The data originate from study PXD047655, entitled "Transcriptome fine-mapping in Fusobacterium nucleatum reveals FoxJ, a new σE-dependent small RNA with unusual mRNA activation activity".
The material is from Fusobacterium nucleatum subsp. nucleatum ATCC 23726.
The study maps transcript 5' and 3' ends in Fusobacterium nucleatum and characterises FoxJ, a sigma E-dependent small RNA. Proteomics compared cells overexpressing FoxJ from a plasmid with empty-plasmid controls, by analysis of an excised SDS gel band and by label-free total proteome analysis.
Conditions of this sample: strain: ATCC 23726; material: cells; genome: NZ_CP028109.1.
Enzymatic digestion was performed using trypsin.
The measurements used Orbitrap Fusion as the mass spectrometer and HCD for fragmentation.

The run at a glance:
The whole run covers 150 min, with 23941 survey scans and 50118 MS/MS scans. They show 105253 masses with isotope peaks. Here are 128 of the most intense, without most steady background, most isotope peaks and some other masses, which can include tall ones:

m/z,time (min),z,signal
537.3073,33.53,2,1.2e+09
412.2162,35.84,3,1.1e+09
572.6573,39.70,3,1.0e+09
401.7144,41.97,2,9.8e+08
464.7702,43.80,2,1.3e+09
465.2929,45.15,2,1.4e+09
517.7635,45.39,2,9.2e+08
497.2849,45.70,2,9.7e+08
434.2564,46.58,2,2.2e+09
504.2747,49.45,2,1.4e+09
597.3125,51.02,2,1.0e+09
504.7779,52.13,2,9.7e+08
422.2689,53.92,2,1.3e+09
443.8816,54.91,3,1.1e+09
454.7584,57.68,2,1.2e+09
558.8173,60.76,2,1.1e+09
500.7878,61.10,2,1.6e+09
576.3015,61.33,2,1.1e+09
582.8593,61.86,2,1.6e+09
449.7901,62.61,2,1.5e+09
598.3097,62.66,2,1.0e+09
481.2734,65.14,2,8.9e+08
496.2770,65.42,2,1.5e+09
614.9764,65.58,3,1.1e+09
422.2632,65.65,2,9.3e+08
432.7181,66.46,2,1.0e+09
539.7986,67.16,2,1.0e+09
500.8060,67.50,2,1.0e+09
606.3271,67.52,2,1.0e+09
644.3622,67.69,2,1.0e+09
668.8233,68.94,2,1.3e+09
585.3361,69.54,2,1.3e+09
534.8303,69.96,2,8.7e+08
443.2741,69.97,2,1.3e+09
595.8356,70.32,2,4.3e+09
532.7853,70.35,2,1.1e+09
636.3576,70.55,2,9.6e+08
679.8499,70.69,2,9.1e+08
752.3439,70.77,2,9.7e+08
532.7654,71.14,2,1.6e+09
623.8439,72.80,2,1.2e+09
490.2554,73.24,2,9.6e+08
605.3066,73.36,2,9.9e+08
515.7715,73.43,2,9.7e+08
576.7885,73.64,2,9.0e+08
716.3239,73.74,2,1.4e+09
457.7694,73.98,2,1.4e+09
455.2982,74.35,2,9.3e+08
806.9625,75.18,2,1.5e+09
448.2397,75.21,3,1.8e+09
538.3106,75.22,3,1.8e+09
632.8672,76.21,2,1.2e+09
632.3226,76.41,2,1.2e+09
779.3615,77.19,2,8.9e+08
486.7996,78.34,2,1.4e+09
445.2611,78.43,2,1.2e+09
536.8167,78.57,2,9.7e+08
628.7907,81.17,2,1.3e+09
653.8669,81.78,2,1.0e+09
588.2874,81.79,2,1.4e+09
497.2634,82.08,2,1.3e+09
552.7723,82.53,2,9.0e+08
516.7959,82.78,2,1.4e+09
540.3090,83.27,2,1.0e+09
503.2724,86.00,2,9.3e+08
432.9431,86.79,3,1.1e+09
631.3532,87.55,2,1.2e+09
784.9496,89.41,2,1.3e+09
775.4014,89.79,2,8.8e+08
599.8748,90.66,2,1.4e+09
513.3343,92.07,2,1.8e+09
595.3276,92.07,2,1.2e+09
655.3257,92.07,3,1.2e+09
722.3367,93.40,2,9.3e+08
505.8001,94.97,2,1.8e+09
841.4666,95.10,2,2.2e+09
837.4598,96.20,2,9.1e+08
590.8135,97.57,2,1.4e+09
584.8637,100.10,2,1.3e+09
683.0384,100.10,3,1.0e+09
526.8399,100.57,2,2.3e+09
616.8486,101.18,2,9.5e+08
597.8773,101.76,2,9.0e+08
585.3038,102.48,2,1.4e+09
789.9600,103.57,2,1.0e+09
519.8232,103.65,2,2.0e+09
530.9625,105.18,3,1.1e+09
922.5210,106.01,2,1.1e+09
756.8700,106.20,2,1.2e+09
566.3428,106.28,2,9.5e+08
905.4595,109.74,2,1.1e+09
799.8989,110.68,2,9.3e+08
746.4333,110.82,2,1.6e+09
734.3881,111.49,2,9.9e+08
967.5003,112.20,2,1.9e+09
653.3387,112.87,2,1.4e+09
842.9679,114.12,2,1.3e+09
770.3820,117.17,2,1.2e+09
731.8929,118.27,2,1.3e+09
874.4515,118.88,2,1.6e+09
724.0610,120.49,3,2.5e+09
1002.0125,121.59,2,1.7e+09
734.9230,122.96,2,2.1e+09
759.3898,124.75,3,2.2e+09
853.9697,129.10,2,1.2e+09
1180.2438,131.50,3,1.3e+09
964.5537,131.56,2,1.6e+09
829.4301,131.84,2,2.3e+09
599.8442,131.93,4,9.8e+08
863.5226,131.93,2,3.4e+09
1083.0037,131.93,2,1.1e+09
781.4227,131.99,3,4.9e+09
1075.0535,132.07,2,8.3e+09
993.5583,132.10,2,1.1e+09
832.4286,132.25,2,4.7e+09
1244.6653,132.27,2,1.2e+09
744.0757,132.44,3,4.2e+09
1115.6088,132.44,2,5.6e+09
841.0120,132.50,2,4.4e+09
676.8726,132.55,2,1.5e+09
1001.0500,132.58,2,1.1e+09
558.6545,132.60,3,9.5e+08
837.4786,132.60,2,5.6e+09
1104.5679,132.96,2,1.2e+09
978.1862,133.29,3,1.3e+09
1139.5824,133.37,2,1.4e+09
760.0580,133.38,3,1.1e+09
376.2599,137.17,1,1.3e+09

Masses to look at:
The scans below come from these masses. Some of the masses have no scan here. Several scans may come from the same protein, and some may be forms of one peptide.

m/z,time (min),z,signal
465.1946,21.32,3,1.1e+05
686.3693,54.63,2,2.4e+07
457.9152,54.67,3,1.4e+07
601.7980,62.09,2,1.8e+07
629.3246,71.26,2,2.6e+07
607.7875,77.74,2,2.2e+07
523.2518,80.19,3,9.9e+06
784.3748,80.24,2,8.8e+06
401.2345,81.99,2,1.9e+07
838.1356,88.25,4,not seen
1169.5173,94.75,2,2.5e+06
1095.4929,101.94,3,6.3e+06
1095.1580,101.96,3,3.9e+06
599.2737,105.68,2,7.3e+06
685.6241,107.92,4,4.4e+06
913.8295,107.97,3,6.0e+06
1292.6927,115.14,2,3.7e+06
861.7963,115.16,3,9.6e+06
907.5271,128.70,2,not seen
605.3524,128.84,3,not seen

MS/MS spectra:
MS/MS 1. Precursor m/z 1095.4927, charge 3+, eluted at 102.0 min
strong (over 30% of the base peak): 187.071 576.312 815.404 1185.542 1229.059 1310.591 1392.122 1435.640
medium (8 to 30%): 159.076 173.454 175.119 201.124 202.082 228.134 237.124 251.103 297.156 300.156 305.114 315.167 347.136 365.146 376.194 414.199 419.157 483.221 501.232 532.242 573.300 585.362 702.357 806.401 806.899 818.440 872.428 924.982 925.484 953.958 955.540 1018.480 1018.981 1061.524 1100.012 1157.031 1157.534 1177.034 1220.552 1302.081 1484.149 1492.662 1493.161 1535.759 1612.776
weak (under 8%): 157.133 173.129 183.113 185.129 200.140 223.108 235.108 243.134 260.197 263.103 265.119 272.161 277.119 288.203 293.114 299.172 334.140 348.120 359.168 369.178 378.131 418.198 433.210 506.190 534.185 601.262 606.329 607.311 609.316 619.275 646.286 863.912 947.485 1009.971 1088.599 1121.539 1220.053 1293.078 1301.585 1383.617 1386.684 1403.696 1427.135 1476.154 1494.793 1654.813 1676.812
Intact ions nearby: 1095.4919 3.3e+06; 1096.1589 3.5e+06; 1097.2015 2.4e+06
Peak labels:
175.12 y1 +R
376.19 y3 +SN
576.31 y5 +SI
818.44 y7 +LE
947.49 y8 +E
1061.52 y9 +N
609.32 y10^2+ +R
1403.70 y11 +W
702.36 y11^2+
815.40 y13^2+ +PE
872.43 y14^2+ +N
953.96 y15^2+ +Y
1018.48 y16^2+ +E
1100.01 y17^2+ +Y
1157.03 y18^2+ +N
1185.54 y19^2+ +G
1229.06 y20^2+ +S
1310.59 y21^2+ +Y
1392.12 y22^2+ +Y
1435.64 y23^2+ +S
1492.66 y24^2+ +N
187.07 b2 +DA
300.16 b3 +L
414.20 b4 +N
501.23 b5 +S
359.17 y3-NH3
1386.68 y11-NH3
1612.78 y13-NH3
806.40 y13-H2O^2+
806.90 y13-NH3^2+
863.91 y14-NH3^2+
1009.97 y16-NH3^2+
1177.03 y19-NH3^2+
1220.05 y20-H2O^2+
1220.55 y20-NH3^2+
1301.59 y21-H2O^2+
1302.08 y21-NH3^2+
1383.62 y22-NH3^2+
1427.14 y23-NH3^2+
1484.15 y24-NH3^2+
483.22 b5-H2O
646.29 b6-H2O
159.08 a2
272.16 a3
157.13 int(AL-CO)
173.13 int(SI-CO)
183.11 int(SI-H2O)
185.13 int(AL)
200.14 int(LN-CO)
201.12 int(SI)
202.08 int(NS)
223.11 int(SY-CO)
228.13 int(LN)
243.13 int(EL)
251.10 int(SY)
265.12 int(YE-CO)
293.11 int(YE)
297.16 int(LNS-H2O)
299.17 int(ALN)
315.17 int(LNS)
347.14 int(NSY-H2O)
365.15 int(NSY)
1018.98 y16^2+ M+1
1157.53 y18^2+ M+1
1493.16 y24^2+ M+1
Proposed peptide: DALNSYYSGNYEYNPEWRNELESISNR selected as M+1 (0.99)

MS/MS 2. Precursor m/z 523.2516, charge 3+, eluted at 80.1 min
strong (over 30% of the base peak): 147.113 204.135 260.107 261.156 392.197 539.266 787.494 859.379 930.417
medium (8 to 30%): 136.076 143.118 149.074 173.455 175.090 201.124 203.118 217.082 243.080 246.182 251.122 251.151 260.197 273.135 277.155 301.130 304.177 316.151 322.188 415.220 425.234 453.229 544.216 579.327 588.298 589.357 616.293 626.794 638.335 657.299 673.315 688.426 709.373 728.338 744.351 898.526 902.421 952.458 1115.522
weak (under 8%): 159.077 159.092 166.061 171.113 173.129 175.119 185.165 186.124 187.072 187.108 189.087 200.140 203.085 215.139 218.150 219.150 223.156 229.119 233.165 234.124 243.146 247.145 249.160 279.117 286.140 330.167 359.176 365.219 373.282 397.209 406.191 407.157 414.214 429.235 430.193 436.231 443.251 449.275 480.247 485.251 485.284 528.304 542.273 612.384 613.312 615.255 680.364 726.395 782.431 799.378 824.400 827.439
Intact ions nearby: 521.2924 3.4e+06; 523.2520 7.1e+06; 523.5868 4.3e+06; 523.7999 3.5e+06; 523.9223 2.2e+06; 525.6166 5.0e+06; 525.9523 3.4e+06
Peak labels:
147.11 y1 +K
204.14 y2 +G
261.16 y3 +G
392.20 y4 +M
539.27 y5 +F
638.34 y6 +V
709.37 y7 +A
824.40 y8 +D
952.46 y10 +GA
1115.52 y11 +Y
626.79 y12^2+ +H
203.09 b2 +MA
453.23 b4 +LH
616.29 b5 +Y
673.32 b6 +G
744.35 b7 +A
859.38 b8 +D
430.19 b8^2+
930.42 b9 +A
186.12 y2-H2O
187.11 y2-NH3
243.15 y3-H2O
175.09 a2
425.23 a4
588.30 a5
902.42 a9
143.12 int(AV-CO)
159.08 int(AD-CO)
171.11 int(AV)
187.07 int(AD)
219.15 int(VF-CO)
223.16 int(LH-CO)
247.15 int(VF)
251.12 int(FM-CO)
251.15 int(LH)
273.14 int(HY-CO)
279.12 int(FM)
286.14 int(DAV)
301.13 int(HY)
322.19 int(ALH)
407.16 int(YGAD)
414.21 int(LHY)
485.25 int(ALHY)
136.08 Imm-Y
Proposed peptide: MALHYGADAVFMGGK (0.99)
Further peaks fit a co-eluting peptide: MQVVSEILK [z=2] - b2 260.11, y2 260.20, b3 359.18, y3 373.28, y5 589.36, y6 688.43, y7 787.49

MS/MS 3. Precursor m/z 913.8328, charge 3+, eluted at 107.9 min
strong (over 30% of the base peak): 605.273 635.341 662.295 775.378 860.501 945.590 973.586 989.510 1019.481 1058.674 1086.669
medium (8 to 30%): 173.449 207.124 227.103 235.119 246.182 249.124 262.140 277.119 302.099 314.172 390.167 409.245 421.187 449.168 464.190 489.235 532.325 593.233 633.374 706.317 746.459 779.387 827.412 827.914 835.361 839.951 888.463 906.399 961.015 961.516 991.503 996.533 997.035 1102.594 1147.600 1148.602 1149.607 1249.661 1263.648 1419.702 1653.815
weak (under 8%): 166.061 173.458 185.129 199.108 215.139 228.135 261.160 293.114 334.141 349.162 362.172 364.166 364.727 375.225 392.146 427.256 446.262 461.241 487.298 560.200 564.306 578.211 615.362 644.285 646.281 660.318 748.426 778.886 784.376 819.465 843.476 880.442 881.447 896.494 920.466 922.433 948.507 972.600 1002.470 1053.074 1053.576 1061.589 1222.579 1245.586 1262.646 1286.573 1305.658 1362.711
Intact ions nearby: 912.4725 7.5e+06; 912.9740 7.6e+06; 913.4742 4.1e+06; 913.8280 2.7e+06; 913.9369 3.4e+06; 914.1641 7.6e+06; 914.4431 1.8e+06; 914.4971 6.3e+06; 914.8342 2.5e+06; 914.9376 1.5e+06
Peak labels:
246.18 y2 +VK
409.25 y3 +Y
635.34 y5 +PE
748.43 y6 +L
819.47 y7 +A
948.51 y8 +E
1061.59 y9 +L
1305.66 y11 +DE
1419.70 y12 +N
778.89 y13^2+ +H
1653.82 y14 +P
827.41 y14^2+
532.33 b4
633.37 b5 +T
746.46 b6 +L
860.50 b7 +N
973.59 b8 +I
487.30 b8^2+
1086.67 b9 +I
839.95 b14^2+
896.49 b15^2+ +L
961.02 b16^2+ +E
996.53 b17^2+ +A
1053.07 b18^2+ +L
615.36 b5-H2O
364.73 b6-H2O^2+
843.48 b7-NH3
945.59 a8
1058.67 a9
314.17 int(LEA)
349.16 int(PHN)
390.17 int(PEY)
427.26 int(LEAL)
464.19 int(PHND)
489.24 int(PEYV)
593.23 int(PHNDE)
706.32 int(PHNDEL)
779.39 y13^2+ M+1
827.91 y14^2+ M+1
961.52 b16^2+ M+1
997.04 b17^2+ M+1
1053.58 b18^2+ M+1
Proposed peptide: RVYITLNIIPHNDELEALPEYVK (0.99)
Further peaks fit a co-eluting peptide: KMGFVNPAVAFSEALDK [z=2] - y2 262.14, y3 375.23, y4 446.26, y8 880.44, y11 1147.60

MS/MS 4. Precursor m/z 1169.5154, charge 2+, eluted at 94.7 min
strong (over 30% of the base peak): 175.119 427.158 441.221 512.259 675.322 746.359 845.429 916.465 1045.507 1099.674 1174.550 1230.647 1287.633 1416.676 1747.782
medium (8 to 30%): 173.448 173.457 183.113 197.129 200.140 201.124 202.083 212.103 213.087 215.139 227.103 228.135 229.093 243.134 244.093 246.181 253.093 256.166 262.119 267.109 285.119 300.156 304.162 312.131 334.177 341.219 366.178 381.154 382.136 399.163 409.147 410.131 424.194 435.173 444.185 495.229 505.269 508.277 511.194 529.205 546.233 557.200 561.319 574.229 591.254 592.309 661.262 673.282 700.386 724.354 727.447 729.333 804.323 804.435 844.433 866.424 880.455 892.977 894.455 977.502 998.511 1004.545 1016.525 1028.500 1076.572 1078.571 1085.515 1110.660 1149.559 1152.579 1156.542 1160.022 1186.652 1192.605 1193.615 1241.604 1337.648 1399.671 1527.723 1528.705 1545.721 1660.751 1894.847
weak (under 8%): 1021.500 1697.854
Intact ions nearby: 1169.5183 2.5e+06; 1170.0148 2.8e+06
Peak labels:
175.12 y1 +R
304.16 y2 +E
441.22 y3 +H
512.26 y4 +A
675.32 y5 +Y
746.36 y6 +A
845.43 y7 +V
916.47 y8 +A
1045.51 y9 +E
1174.55 y10 +E
1287.63 y11 +L
1416.68 y12 +E
1545.72 y13 +E
1660.75 y14 +D
1747.78 y15 +S
1894.85 y16 +F
444.19 b5
591.25 b6 +F
424.19 y3-NH3
495.23 y4-NH3
729.33 y6-NH3
1156.54 y10-H2O
1527.72 y13-H2O
1528.71 y13-NH3
312.13 b4-H2O
427.16 b5-NH3
574.23 b6-NH3
661.26 b7-NH3
202.08 int(SN)
215.14 int(EL-CO)
229.09 int(NN)
243.13 int(EL)
262.12 int(NF)
267.11 int(HE)
300.16 int(EAV)
334.18 int(VAY)
Proposed peptide: AGSNNFSDEELEEAVAYAHER (0.99)

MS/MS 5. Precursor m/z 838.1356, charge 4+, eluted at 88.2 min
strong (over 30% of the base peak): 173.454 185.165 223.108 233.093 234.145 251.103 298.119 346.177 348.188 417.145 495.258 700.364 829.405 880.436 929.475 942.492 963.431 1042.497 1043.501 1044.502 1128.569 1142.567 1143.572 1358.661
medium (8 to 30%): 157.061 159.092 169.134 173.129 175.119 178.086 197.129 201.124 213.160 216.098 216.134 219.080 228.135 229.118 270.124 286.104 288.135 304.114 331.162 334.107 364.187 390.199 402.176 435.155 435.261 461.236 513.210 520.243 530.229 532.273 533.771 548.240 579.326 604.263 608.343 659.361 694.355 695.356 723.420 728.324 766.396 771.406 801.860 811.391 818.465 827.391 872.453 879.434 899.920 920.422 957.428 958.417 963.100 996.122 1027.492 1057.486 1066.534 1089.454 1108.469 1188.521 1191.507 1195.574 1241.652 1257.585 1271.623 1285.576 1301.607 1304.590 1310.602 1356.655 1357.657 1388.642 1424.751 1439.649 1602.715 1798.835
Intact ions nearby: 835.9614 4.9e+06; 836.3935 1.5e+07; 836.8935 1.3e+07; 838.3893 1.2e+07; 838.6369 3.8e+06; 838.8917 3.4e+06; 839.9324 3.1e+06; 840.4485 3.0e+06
Peak labels:
234.15 y2 +SK
348.19 y3 +N
495.26 y4 +F
608.34 y5 +I
771.41 y6 +Y
872.45 y7 +T
929.48 y8 +G
1066.53 y9 +H
533.77 y9^2+
1195.57 y10 +E
1310.60 y11 +D
1439.65 y12 +E
1602.72 y13 +Y
801.86 y13^2+
1798.84 y15 +PV
899.92 y15^2+
963.10 y24^3+
996.12 y25^3+ +V
251.10 b2 +YS
364.19 b3 +L
216.13 y2-H2O
331.16 y3-NH3
233.09 b2-H2O
346.18 b3-H2O
1301.61 b11-H2O
223.11 a2
604.26 int(PVYED)
963.43 y24^3+ M+1
Proposed peptide: YSLVEETRPDETMPVYEDEHGTYIFNSK (0.99)
Further peaks fit a co-eluting peptide: MSDTIWLEPAAANEK [z=2] - b2 219.08, b3 334.11, y3 390.20, b4 435.16, y4 461.24, y5 532.27, b5 548.24, y7 700.36, y8 829.41, y9 942.49, y10 1128.57, y11 1241.65

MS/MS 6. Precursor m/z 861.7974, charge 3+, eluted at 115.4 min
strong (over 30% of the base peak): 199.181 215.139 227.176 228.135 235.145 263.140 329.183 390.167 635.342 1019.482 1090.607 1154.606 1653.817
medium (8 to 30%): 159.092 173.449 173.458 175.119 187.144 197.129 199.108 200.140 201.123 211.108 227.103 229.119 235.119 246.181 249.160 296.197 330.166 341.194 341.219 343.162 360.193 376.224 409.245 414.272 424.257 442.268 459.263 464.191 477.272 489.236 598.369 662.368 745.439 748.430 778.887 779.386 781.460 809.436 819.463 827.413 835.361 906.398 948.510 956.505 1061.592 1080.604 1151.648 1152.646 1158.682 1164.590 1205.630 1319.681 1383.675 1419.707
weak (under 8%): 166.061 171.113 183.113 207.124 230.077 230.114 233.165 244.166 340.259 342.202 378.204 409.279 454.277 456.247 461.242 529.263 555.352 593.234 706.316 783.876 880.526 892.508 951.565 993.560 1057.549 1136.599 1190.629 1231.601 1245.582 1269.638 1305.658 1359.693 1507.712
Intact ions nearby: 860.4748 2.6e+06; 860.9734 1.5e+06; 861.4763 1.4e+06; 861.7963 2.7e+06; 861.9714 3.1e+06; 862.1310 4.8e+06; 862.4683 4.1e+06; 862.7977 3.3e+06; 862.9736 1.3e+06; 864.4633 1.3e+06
Compared with scan 3, this peptide measures about 156.11 Da lighter. The peaks in common include scan 3's y7, y8, y9, y11, y12, y13^2+, y14 and y14^2+. Shifted by that mass: that scan's b4 to 376.22 (b3 here), b5 to 477.27 (b4 here).
Peak labels:
246.18 y2 +VK
409.25 y3 +Y
635.34 y5 +PE
748.43 y6 +L
819.46 y7 +A
948.51 y8 +E
1061.59 y9 +L
1190.63 y10 +E
1305.66 y11 +D
1419.71 y12 +N
778.89 y13^2+ +H
1653.82 y14 +P
827.41 y14^2+
263.14 b2 +VY
376.22 b3 +I
477.27 b4 +T
459.26 b4-H2O
809.44 b14-H2O^2+
235.15 a2
329.18 int(TLN)
341.22 int(LNI)
360.19 int(YIT-H2O)
378.20 int(YIT)
390.17 int(PEY)
442.27 int(ITLN)
464.19 int(PHND)
489.24 int(PEYV)
593.23 int(PHNDE)
706.32 int(PHNDEL)
779.39 y13^2+ M+1
Proposed peptide: VYITLNIIPHNDELEALPEYVK (0.99)

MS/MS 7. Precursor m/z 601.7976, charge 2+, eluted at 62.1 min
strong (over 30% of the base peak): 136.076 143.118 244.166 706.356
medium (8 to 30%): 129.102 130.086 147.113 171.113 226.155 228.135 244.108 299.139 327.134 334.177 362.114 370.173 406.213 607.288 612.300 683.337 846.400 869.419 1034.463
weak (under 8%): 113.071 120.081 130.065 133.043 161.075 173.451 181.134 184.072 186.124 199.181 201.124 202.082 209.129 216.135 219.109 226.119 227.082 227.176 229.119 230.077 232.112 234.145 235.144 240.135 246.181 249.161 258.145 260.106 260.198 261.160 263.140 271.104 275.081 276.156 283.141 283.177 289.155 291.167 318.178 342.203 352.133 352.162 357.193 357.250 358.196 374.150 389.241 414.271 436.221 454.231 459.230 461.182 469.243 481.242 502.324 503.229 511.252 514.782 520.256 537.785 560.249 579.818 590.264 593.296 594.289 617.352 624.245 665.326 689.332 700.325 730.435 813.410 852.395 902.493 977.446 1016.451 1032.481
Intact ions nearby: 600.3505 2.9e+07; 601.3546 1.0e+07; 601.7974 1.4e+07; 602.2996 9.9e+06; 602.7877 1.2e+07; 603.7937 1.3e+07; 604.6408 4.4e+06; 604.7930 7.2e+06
Peak labels:
147.11 y1 +K
246.18 y2 +V
406.21 y3 +C[+57.0215]
520.26 y4 +N
607.29 y5 +S
706.36 y6 +V
869.42 y7 +Y
1032.48 y8 +Y
171.11 b2 +GI
334.18 b3 +Y
683.34 b6 +YVS
129.10 y1-H2O
130.09 y1-NH3
503.23 y4-NH3
590.26 y5-NH3
689.33 y6-NH3
852.40 y7-NH3
665.33 b6-H2O
143.12 a2
184.07 int(SN-H2O)
202.08 int(SN)
232.11 int(C[+57.0215]V-CO)
235.14 int(YV-CO)
260.11 int(C[+57.0215]V)
263.14 int(YV)
275.08 int(NC[+57.0215])
299.14 int(YY-CO)
327.13 int(YY)
362.11 int(SNC[+57.0215])
374.15 int(NC[+57.0215]V)
461.18 int(VSNC[+57.0215])
133.04 Imm-C(cam)
136.08 Imm-Y
Proposed peptide: GIYYVSNC[+57.0215]VK (0.99)
Further peaks fit a co-eluting peptide: NDNKLDLLEK [z=2] - b2 230.08, y2 276.16, y3 389.24, y4 502.32, y5 617.35, b6 700.33, y6 730.44, b7 813.41

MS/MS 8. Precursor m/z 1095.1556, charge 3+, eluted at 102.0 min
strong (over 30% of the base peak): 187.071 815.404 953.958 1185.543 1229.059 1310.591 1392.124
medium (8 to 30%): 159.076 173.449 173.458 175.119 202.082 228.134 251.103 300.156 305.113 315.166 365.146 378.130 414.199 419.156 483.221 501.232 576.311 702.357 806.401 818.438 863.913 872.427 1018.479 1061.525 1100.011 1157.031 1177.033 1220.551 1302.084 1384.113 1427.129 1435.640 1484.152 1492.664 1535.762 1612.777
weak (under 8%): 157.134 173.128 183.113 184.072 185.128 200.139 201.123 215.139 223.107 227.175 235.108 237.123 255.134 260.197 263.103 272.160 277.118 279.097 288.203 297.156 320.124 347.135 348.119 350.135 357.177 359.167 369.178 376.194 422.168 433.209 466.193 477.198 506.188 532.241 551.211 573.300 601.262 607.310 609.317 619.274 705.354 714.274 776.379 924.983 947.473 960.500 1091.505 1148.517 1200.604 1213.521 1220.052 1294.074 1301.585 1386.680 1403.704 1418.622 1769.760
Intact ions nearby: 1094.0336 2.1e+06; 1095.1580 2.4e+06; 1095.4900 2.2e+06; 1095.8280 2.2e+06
Peak labels:
175.12 y1 +R
376.19 y3 +SN
576.31 y5 +SI
705.35 y6 +E
818.44 y7 +L
947.47 y8 +E
1061.53 y9 +N
609.32 y10^2+ +R
1403.70 y11 +W
702.36 y11^2+
815.40 y13^2+ +PE
872.43 y14^2+ +N
953.96 y15^2+ +Y
1018.48 y16^2+ +E
1100.01 y17^2+ +Y
1157.03 y18^2+ +N
1185.54 y19^2+ +G
1229.06 y20^2+ +S
1310.59 y21^2+ +Y
1392.12 y22^2+ +Y
1435.64 y23^2+ +S
1492.66 y24^2+ +N
187.07 b2 +DA
300.16 b3 +L
414.20 b4 +N
501.23 b5 +S
359.17 y3-NH3
1200.60 y10-NH3
1386.68 y11-NH3
1612.78 y13-NH3
806.40 y13-H2O^2+
863.91 y14-NH3^2+
1091.51 y17-NH3^2+
1148.52 y18-NH3^2+
1177.03 y19-NH3^2+
1220.05 y20-H2O^2+
1220.55 y20-NH3^2+
1301.59 y21-H2O^2+
1302.08 y21-NH3^2+
1427.13 y23-NH3^2+
1484.15 y24-NH3^2+
483.22 b5-H2O
159.08 a2
272.16 a3
157.13 int(AL-CO)
173.13 int(SI-CO)
183.11 int(SI-H2O)
184.07 int(NS-H2O)
185.13 int(AL)
200.14 int(LN-CO)
201.12 int(SI)
202.08 int(NS)
223.11 int(SY-CO)
228.13 int(LN)
251.10 int(SY)
297.16 int(LNS-H2O)
315.17 int(LNS)
347.14 int(NSY-H2O)
357.18 int(NEL)
365.15 int(NSY)
422.17 int(YSGN)
Proposed peptide: DALNSYYSGNYEYNPEWRNELESISNR (0.99)

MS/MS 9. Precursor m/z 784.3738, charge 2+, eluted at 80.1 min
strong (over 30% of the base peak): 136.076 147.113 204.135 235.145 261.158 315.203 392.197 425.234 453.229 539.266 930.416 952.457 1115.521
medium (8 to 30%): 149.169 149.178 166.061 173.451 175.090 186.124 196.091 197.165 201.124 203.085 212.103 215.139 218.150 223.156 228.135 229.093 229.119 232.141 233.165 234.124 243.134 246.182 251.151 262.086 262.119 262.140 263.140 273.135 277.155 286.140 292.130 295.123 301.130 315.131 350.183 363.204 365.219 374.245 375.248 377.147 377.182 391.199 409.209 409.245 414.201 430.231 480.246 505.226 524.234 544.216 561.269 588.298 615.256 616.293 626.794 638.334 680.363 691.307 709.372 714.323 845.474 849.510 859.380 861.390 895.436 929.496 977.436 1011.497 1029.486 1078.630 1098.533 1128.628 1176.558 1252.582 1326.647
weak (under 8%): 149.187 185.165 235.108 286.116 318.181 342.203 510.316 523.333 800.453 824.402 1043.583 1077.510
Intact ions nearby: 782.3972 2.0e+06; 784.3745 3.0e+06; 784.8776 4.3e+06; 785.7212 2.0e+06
Same neutral mass as scan 2, at another charge and at about the same time. Shared peaks include that scan's y4, y5, y6, y7, y8, y10, y11 and y12^2+.
Peak labels:
147.11 y1 +K
204.14 y2 +G
261.16 y3 +G
392.20 y4 +M
539.27 y5 +F
638.33 y6 +V
709.37 y7 +A
824.40 y8 +D
895.44 y9 +A
952.46 y10 +G
1115.52 y11 +Y
1252.58 y12 +H
626.79 y12^2+
203.09 b2 +MA
453.23 b4 +LH
616.29 b5 +Y
859.38 b8 +GAD
930.42 b9 +A
1029.49 b10 +V
1176.56 b11 +F
186.12 y2-H2O
175.09 a2
425.23 a4
588.30 a5
223.16 int(LH-CO)
251.15 int(LH)
273.14 int(HY-CO)
286.14 int(DAV)
292.13 int(YGA)
301.13 int(HY)
315.13 int(GADA)
318.18 int(AVF)
136.08 Imm-Y
Proposed peptide: MALHYGADAVFMGGK (0.99)

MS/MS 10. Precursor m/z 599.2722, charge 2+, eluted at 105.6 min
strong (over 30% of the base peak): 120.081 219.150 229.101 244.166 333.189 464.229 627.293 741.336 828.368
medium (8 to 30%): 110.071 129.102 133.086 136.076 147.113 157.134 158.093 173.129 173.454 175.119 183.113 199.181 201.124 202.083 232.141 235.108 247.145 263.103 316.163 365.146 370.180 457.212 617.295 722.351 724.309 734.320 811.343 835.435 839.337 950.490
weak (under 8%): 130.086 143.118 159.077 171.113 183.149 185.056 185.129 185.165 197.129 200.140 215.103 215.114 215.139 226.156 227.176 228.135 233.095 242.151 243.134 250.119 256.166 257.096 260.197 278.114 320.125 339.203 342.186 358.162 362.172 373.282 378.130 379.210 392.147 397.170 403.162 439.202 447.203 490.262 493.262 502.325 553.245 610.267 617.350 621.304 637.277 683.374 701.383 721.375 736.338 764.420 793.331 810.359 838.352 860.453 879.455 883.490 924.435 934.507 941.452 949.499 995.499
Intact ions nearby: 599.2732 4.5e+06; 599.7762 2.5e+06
Peak labels:
175.12 y1 +R
232.14 y2 +G
333.19 y3 +T
464.23 y4 +M
627.29 y5 +Y
741.34 y6 +N
828.37 y7 +S
941.45 y8 +L
257.10 b2 +C[+39.9949]L
370.18 b3 +L
457.21 b4 +S
734.32 b6 +NY
158.09 y1-NH3
215.11 y2-NH3
316.16 y3-NH3
447.20 y4-NH3
610.27 y5-NH3
724.31 y6-NH3
810.36 y7-H2O
811.34 y7-NH3
439.20 b4-H2O
553.25 b5-H2O
229.10 a2
342.19 a3
159.08 int(TG)
173.13 int(LS-CO)
183.11 int(LS-H2O)
199.18 int(LL-CO)
201.12 int(LS)
202.08 int(SN)
227.18 int(LL)
233.10 int(MT)
250.12 int(NY-CO)
278.11 int(NY)
365.15 int(SNY)
136.08 Imm-Y
Proposed peptide: C[+39.9949]LLSNYMTGR (0.75)

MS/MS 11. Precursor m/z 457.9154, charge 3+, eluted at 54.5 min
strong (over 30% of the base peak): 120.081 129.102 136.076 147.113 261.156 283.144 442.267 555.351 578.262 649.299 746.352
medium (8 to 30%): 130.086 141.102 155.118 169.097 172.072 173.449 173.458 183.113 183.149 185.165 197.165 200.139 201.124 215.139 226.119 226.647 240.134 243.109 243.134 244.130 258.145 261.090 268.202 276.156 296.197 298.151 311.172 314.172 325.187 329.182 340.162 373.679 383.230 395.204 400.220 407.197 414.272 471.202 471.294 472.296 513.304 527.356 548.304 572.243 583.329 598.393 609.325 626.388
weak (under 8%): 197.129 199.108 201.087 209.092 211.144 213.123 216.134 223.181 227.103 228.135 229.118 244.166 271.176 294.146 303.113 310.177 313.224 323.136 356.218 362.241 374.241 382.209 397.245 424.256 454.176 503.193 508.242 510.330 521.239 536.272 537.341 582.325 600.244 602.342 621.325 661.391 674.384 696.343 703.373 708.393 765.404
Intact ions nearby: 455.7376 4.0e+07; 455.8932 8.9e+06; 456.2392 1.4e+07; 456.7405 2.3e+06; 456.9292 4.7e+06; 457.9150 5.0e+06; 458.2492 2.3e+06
Peak labels:
147.11 y1 +K
276.16 y2 +E
407.20 y3 +M
521.24 y4 +N
578.26 y5 +G
649.30 y6 +A
746.35 y7 +P
373.68 y7^2+
200.14 b2 +KA
329.18 b3 +E
442.27 b4 +L
555.35 b5 +L
626.39 b6 +A
129.10 y1-H2O
130.09 y1-NH3
258.15 y2-H2O
183.11 b2-NH3
311.17 b3-H2O
424.26 b4-H2O
213.12 b4-NH3^2+
537.34 b5-H2O
414.27 a4
527.36 a5
598.39 a6
226.12 int(PAG)
240.13 int(APA)
243.11 int(AGN)
303.11 int(GNM)
314.17 int(AEL)
340.16 int(PAGN)
356.22 int(ELL)
471.20 int(PAGNM)
600.24 int(PAGNME)
Proposed peptide: KAELLAPAGNMEK (0.99)

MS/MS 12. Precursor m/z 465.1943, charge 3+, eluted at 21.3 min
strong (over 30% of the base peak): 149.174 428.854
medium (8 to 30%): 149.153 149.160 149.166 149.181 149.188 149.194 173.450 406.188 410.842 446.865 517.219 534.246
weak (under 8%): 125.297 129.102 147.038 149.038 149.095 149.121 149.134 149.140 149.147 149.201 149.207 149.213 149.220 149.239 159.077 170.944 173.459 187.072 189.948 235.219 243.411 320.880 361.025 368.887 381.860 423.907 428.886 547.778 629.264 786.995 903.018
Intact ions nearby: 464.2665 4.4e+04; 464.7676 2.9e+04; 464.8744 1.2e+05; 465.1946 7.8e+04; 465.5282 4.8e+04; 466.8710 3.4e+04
Peak labels:
406.19 y3 +AC[+57.0215]R
534.25 y4 +Q
187.07 b2 +DA
629.26 b6
517.22 y4-NH3
159.08 a2
Proposed peptide: DANRGDC[+57.0215]AQAC[+57.0215]R (0.80)

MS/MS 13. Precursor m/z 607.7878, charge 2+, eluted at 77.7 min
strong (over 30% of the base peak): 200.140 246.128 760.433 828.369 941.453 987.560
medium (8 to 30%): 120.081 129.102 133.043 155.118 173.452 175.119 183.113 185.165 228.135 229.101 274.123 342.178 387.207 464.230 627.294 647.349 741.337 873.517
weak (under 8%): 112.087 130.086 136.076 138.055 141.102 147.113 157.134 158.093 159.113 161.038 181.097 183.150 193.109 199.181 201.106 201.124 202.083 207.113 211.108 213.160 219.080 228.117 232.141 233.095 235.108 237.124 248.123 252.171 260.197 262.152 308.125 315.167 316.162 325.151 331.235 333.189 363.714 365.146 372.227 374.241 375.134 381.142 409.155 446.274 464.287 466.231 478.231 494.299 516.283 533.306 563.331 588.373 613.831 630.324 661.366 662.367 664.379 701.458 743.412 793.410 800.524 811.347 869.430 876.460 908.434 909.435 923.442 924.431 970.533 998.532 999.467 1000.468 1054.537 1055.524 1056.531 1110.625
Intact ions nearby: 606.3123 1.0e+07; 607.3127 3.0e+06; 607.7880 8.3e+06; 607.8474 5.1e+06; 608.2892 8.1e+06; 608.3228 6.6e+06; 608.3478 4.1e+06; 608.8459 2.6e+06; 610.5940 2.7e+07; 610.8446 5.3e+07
Peak labels:
175.12 y1 +R
232.14 y2 +G
333.19 y3 +T
464.23 y4 +M
627.29 y5 +Y
741.34 y6 +N
828.37 y7 +S
941.45 y8 +L
1054.54 y9 +L
274.12 b2 +C[+57.0215]L
387.21 b3 +L
158.09 y1-NH3
316.16 y3-NH3
811.35 y7-NH3
923.44 y8-H2O
924.43 y8-NH3
133.04 a1
246.13 a2
183.11 int(LS-H2O)
201.12 int(LS)
202.08 int(SN)
233.10 int(MT)
315.17 int(LSN)
365.15 int(SNY)
409.16 int(NYM)
478.23 int(LSNY)
112.09 Imm-R-NH3
136.08 Imm-Y
Proposed peptide: C[+57.0215]LLSNYMTGR (0.99)

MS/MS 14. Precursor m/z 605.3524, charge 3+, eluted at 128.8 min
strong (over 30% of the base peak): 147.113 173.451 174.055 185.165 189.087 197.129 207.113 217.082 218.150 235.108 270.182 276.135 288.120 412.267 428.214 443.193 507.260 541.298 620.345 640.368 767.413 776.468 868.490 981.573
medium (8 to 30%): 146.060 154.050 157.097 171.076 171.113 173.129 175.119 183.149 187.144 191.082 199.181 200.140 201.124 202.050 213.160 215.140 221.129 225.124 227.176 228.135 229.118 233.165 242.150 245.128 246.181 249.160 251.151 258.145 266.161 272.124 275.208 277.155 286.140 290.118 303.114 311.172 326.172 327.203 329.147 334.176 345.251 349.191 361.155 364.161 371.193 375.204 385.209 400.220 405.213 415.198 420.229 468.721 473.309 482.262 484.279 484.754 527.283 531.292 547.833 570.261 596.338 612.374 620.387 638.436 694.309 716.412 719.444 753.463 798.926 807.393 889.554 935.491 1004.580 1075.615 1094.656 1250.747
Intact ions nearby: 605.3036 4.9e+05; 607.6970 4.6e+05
Peak labels:
147.11 y1 +K
246.18 y2 +V
345.25 y3 +V
173.13 y3^2+
473.31 y4 +Q
719.44 y6 +VF
776.47 y7 +G
889.55 y8 +L
1004.58 y9 +D
1075.62 y10 +A
157.10 b2 +VG
371.19 b4 +VD
428.21 b5 +G
527.28 b6 +V
640.37 b7 +I
400.22 a5
612.37 a7
Proposed peptide: VGVDGVIVADLGVFQVVK (0.90)
Further peaks fit a co-eluting peptide: SEAYIGVLIDDLIHKK [z=3] - b2 217.08, y2 275.21, b3 288.12, y3 412.27, y5 638.44, y6 753.46, y7 868.49, y8 981.57, y9 1094.66, y11 1250.75

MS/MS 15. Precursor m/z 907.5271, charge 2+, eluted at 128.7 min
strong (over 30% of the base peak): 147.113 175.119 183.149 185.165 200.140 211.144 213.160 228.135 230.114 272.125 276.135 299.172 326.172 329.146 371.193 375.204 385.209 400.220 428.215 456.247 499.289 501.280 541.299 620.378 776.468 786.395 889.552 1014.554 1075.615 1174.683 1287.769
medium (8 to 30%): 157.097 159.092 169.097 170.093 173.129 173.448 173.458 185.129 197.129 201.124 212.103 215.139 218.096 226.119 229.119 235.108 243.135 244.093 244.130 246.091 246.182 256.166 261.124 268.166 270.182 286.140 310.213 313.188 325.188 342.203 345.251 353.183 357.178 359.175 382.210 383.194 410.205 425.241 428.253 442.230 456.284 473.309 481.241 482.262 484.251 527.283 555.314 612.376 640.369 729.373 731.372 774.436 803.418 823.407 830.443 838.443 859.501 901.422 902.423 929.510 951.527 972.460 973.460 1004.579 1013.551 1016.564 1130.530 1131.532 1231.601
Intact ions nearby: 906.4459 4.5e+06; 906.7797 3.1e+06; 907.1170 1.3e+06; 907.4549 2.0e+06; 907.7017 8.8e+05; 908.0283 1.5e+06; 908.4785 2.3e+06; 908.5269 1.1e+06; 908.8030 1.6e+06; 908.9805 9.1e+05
Same neutral mass as scan 14, in a different charge state and at about the same time. Recurring here: scan 14's y1, y2, y3, y4, y7, y8, y9 and y10.
Peak labels:
147.11 y1 +K
246.18 y2 +V
345.25 y3 +V
473.31 y4 +Q
620.38 y5 +F
776.47 y7 +GV
889.55 y8 +L
1004.58 y9 +D
1075.62 y10 +A
1174.68 y11 +V
1287.77 y12 +I
157.10 b2 +VG
256.17 b3 +V
371.19 b4 +D
428.22 b5 +G
527.28 b6 +V
640.37 b7 +I
456.28 y4-NH3
353.18 b4-H2O
410.21 b5-H2O
400.22 a5
499.29 a6
612.38 a7
270.18 int(GVI)
272.13 int(GVD)
286.14 int(VAD)
329.15 int(GVDG)
357.18 int(ADLG)
375.20 int(VFQ)
385.21 int(DGVI)
Proposed peptide: VGVDGVIVADLGVFQVVK (0.99)

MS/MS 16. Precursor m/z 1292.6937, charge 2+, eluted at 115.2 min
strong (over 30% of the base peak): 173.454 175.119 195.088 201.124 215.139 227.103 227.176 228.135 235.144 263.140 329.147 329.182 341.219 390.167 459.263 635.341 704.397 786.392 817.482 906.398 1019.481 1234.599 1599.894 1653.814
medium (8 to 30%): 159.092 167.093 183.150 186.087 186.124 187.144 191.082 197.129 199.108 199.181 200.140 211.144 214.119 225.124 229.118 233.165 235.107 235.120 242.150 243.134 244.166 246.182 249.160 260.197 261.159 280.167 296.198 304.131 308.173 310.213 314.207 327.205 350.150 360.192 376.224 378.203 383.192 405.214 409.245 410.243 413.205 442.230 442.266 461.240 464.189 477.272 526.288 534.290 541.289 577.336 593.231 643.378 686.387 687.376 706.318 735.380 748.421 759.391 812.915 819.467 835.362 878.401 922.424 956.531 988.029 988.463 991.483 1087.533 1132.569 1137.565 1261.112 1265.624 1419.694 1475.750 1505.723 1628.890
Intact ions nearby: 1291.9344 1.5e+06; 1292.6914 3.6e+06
Peak labels:
246.18 y2 +VK
409.25 y3 +Y
635.34 y5 +PE
748.42 y6 +L
819.47 y7 +A
1419.69 y12
1653.81 y14 +PH
263.14 b2 +VY
376.22 b3 +I
477.27 b4 +T
704.40 b6 +LN
817.48 b7 +I
459.26 b4-H2O
686.39 b6-H2O
687.38 b6-NH3
235.14 a2
329.18 int(TLN)
341.22 int(LNI)
360.19 int(YIT-H2O)
378.20 int(YIT)
390.17 int(PEY)
442.27 int(ITLN)
464.19 int(PHND)
593.23 int(PHNDE)
706.32 int(PHNDEL)
Proposed peptide: VYITLNIIPHNDELEALPEYVK selected as M+1 (0.99)

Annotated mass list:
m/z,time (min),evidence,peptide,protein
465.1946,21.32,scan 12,DANRGDC[+57.0215]AQAC[+57.0215]R (uncertain),"yegQ, if the peptide is right"
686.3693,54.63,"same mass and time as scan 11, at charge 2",KAELLAPAGNMEK,yegQ
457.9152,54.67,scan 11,KAELLAPAGNMEK,yegQ
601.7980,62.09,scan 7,GIYYVSNC[+57.0215]VK,yegQ
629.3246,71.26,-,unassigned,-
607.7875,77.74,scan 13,C[+57.0215]LLSNYMTGR,yegQ
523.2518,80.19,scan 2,MALHYGADAVFMGGK,yegQ
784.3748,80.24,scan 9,MALHYGADAVFMGGK,yegQ
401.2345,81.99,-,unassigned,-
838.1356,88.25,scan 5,YSLVEETRPDETMPVYEDEHGTYIFNSK,yegQ
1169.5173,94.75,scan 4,AGSNNFSDEELEEAVAYAHER,yegQ
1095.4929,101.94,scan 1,DALNSYYSGNYEYNPEWRNELESISNR selected as M+1,yegQ
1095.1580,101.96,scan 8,DALNSYYSGNYEYNPEWRNELESISNR,yegQ
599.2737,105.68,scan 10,C[+39.9949]LLSNYMTGR (uncertain),"yegQ, if the peptide is right"
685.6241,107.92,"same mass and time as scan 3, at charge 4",RVYITLNIIPHNDELEALPEYVK,yegQ
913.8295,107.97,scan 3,RVYITLNIIPHNDELEALPEYVK,yegQ
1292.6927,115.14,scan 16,VYITLNIIPHNDELEALPEYVK selected as M+1,yegQ
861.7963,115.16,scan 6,VYITLNIIPHNDELEALPEYVK,yegQ
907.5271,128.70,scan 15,VGVDGVIVADLGVFQVVK,yegQ
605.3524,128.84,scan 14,VGVDGVIVADLGVFQVVK,yegQ

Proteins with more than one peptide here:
- Scans 1, 2, 3, 4, 5, 6, 7, 8, 9, 11, 13, 14, 15 and 16: 10 peptides of Peptidase, U32 family (yegQ, D5RCV1). These scans cover residues 6-18, 21-35, 41-61, 64-86, 91-108, 179-188, 203-230, 257-266 and 270-296 of its 410 residues. Scans 10 and 12 may belong here too.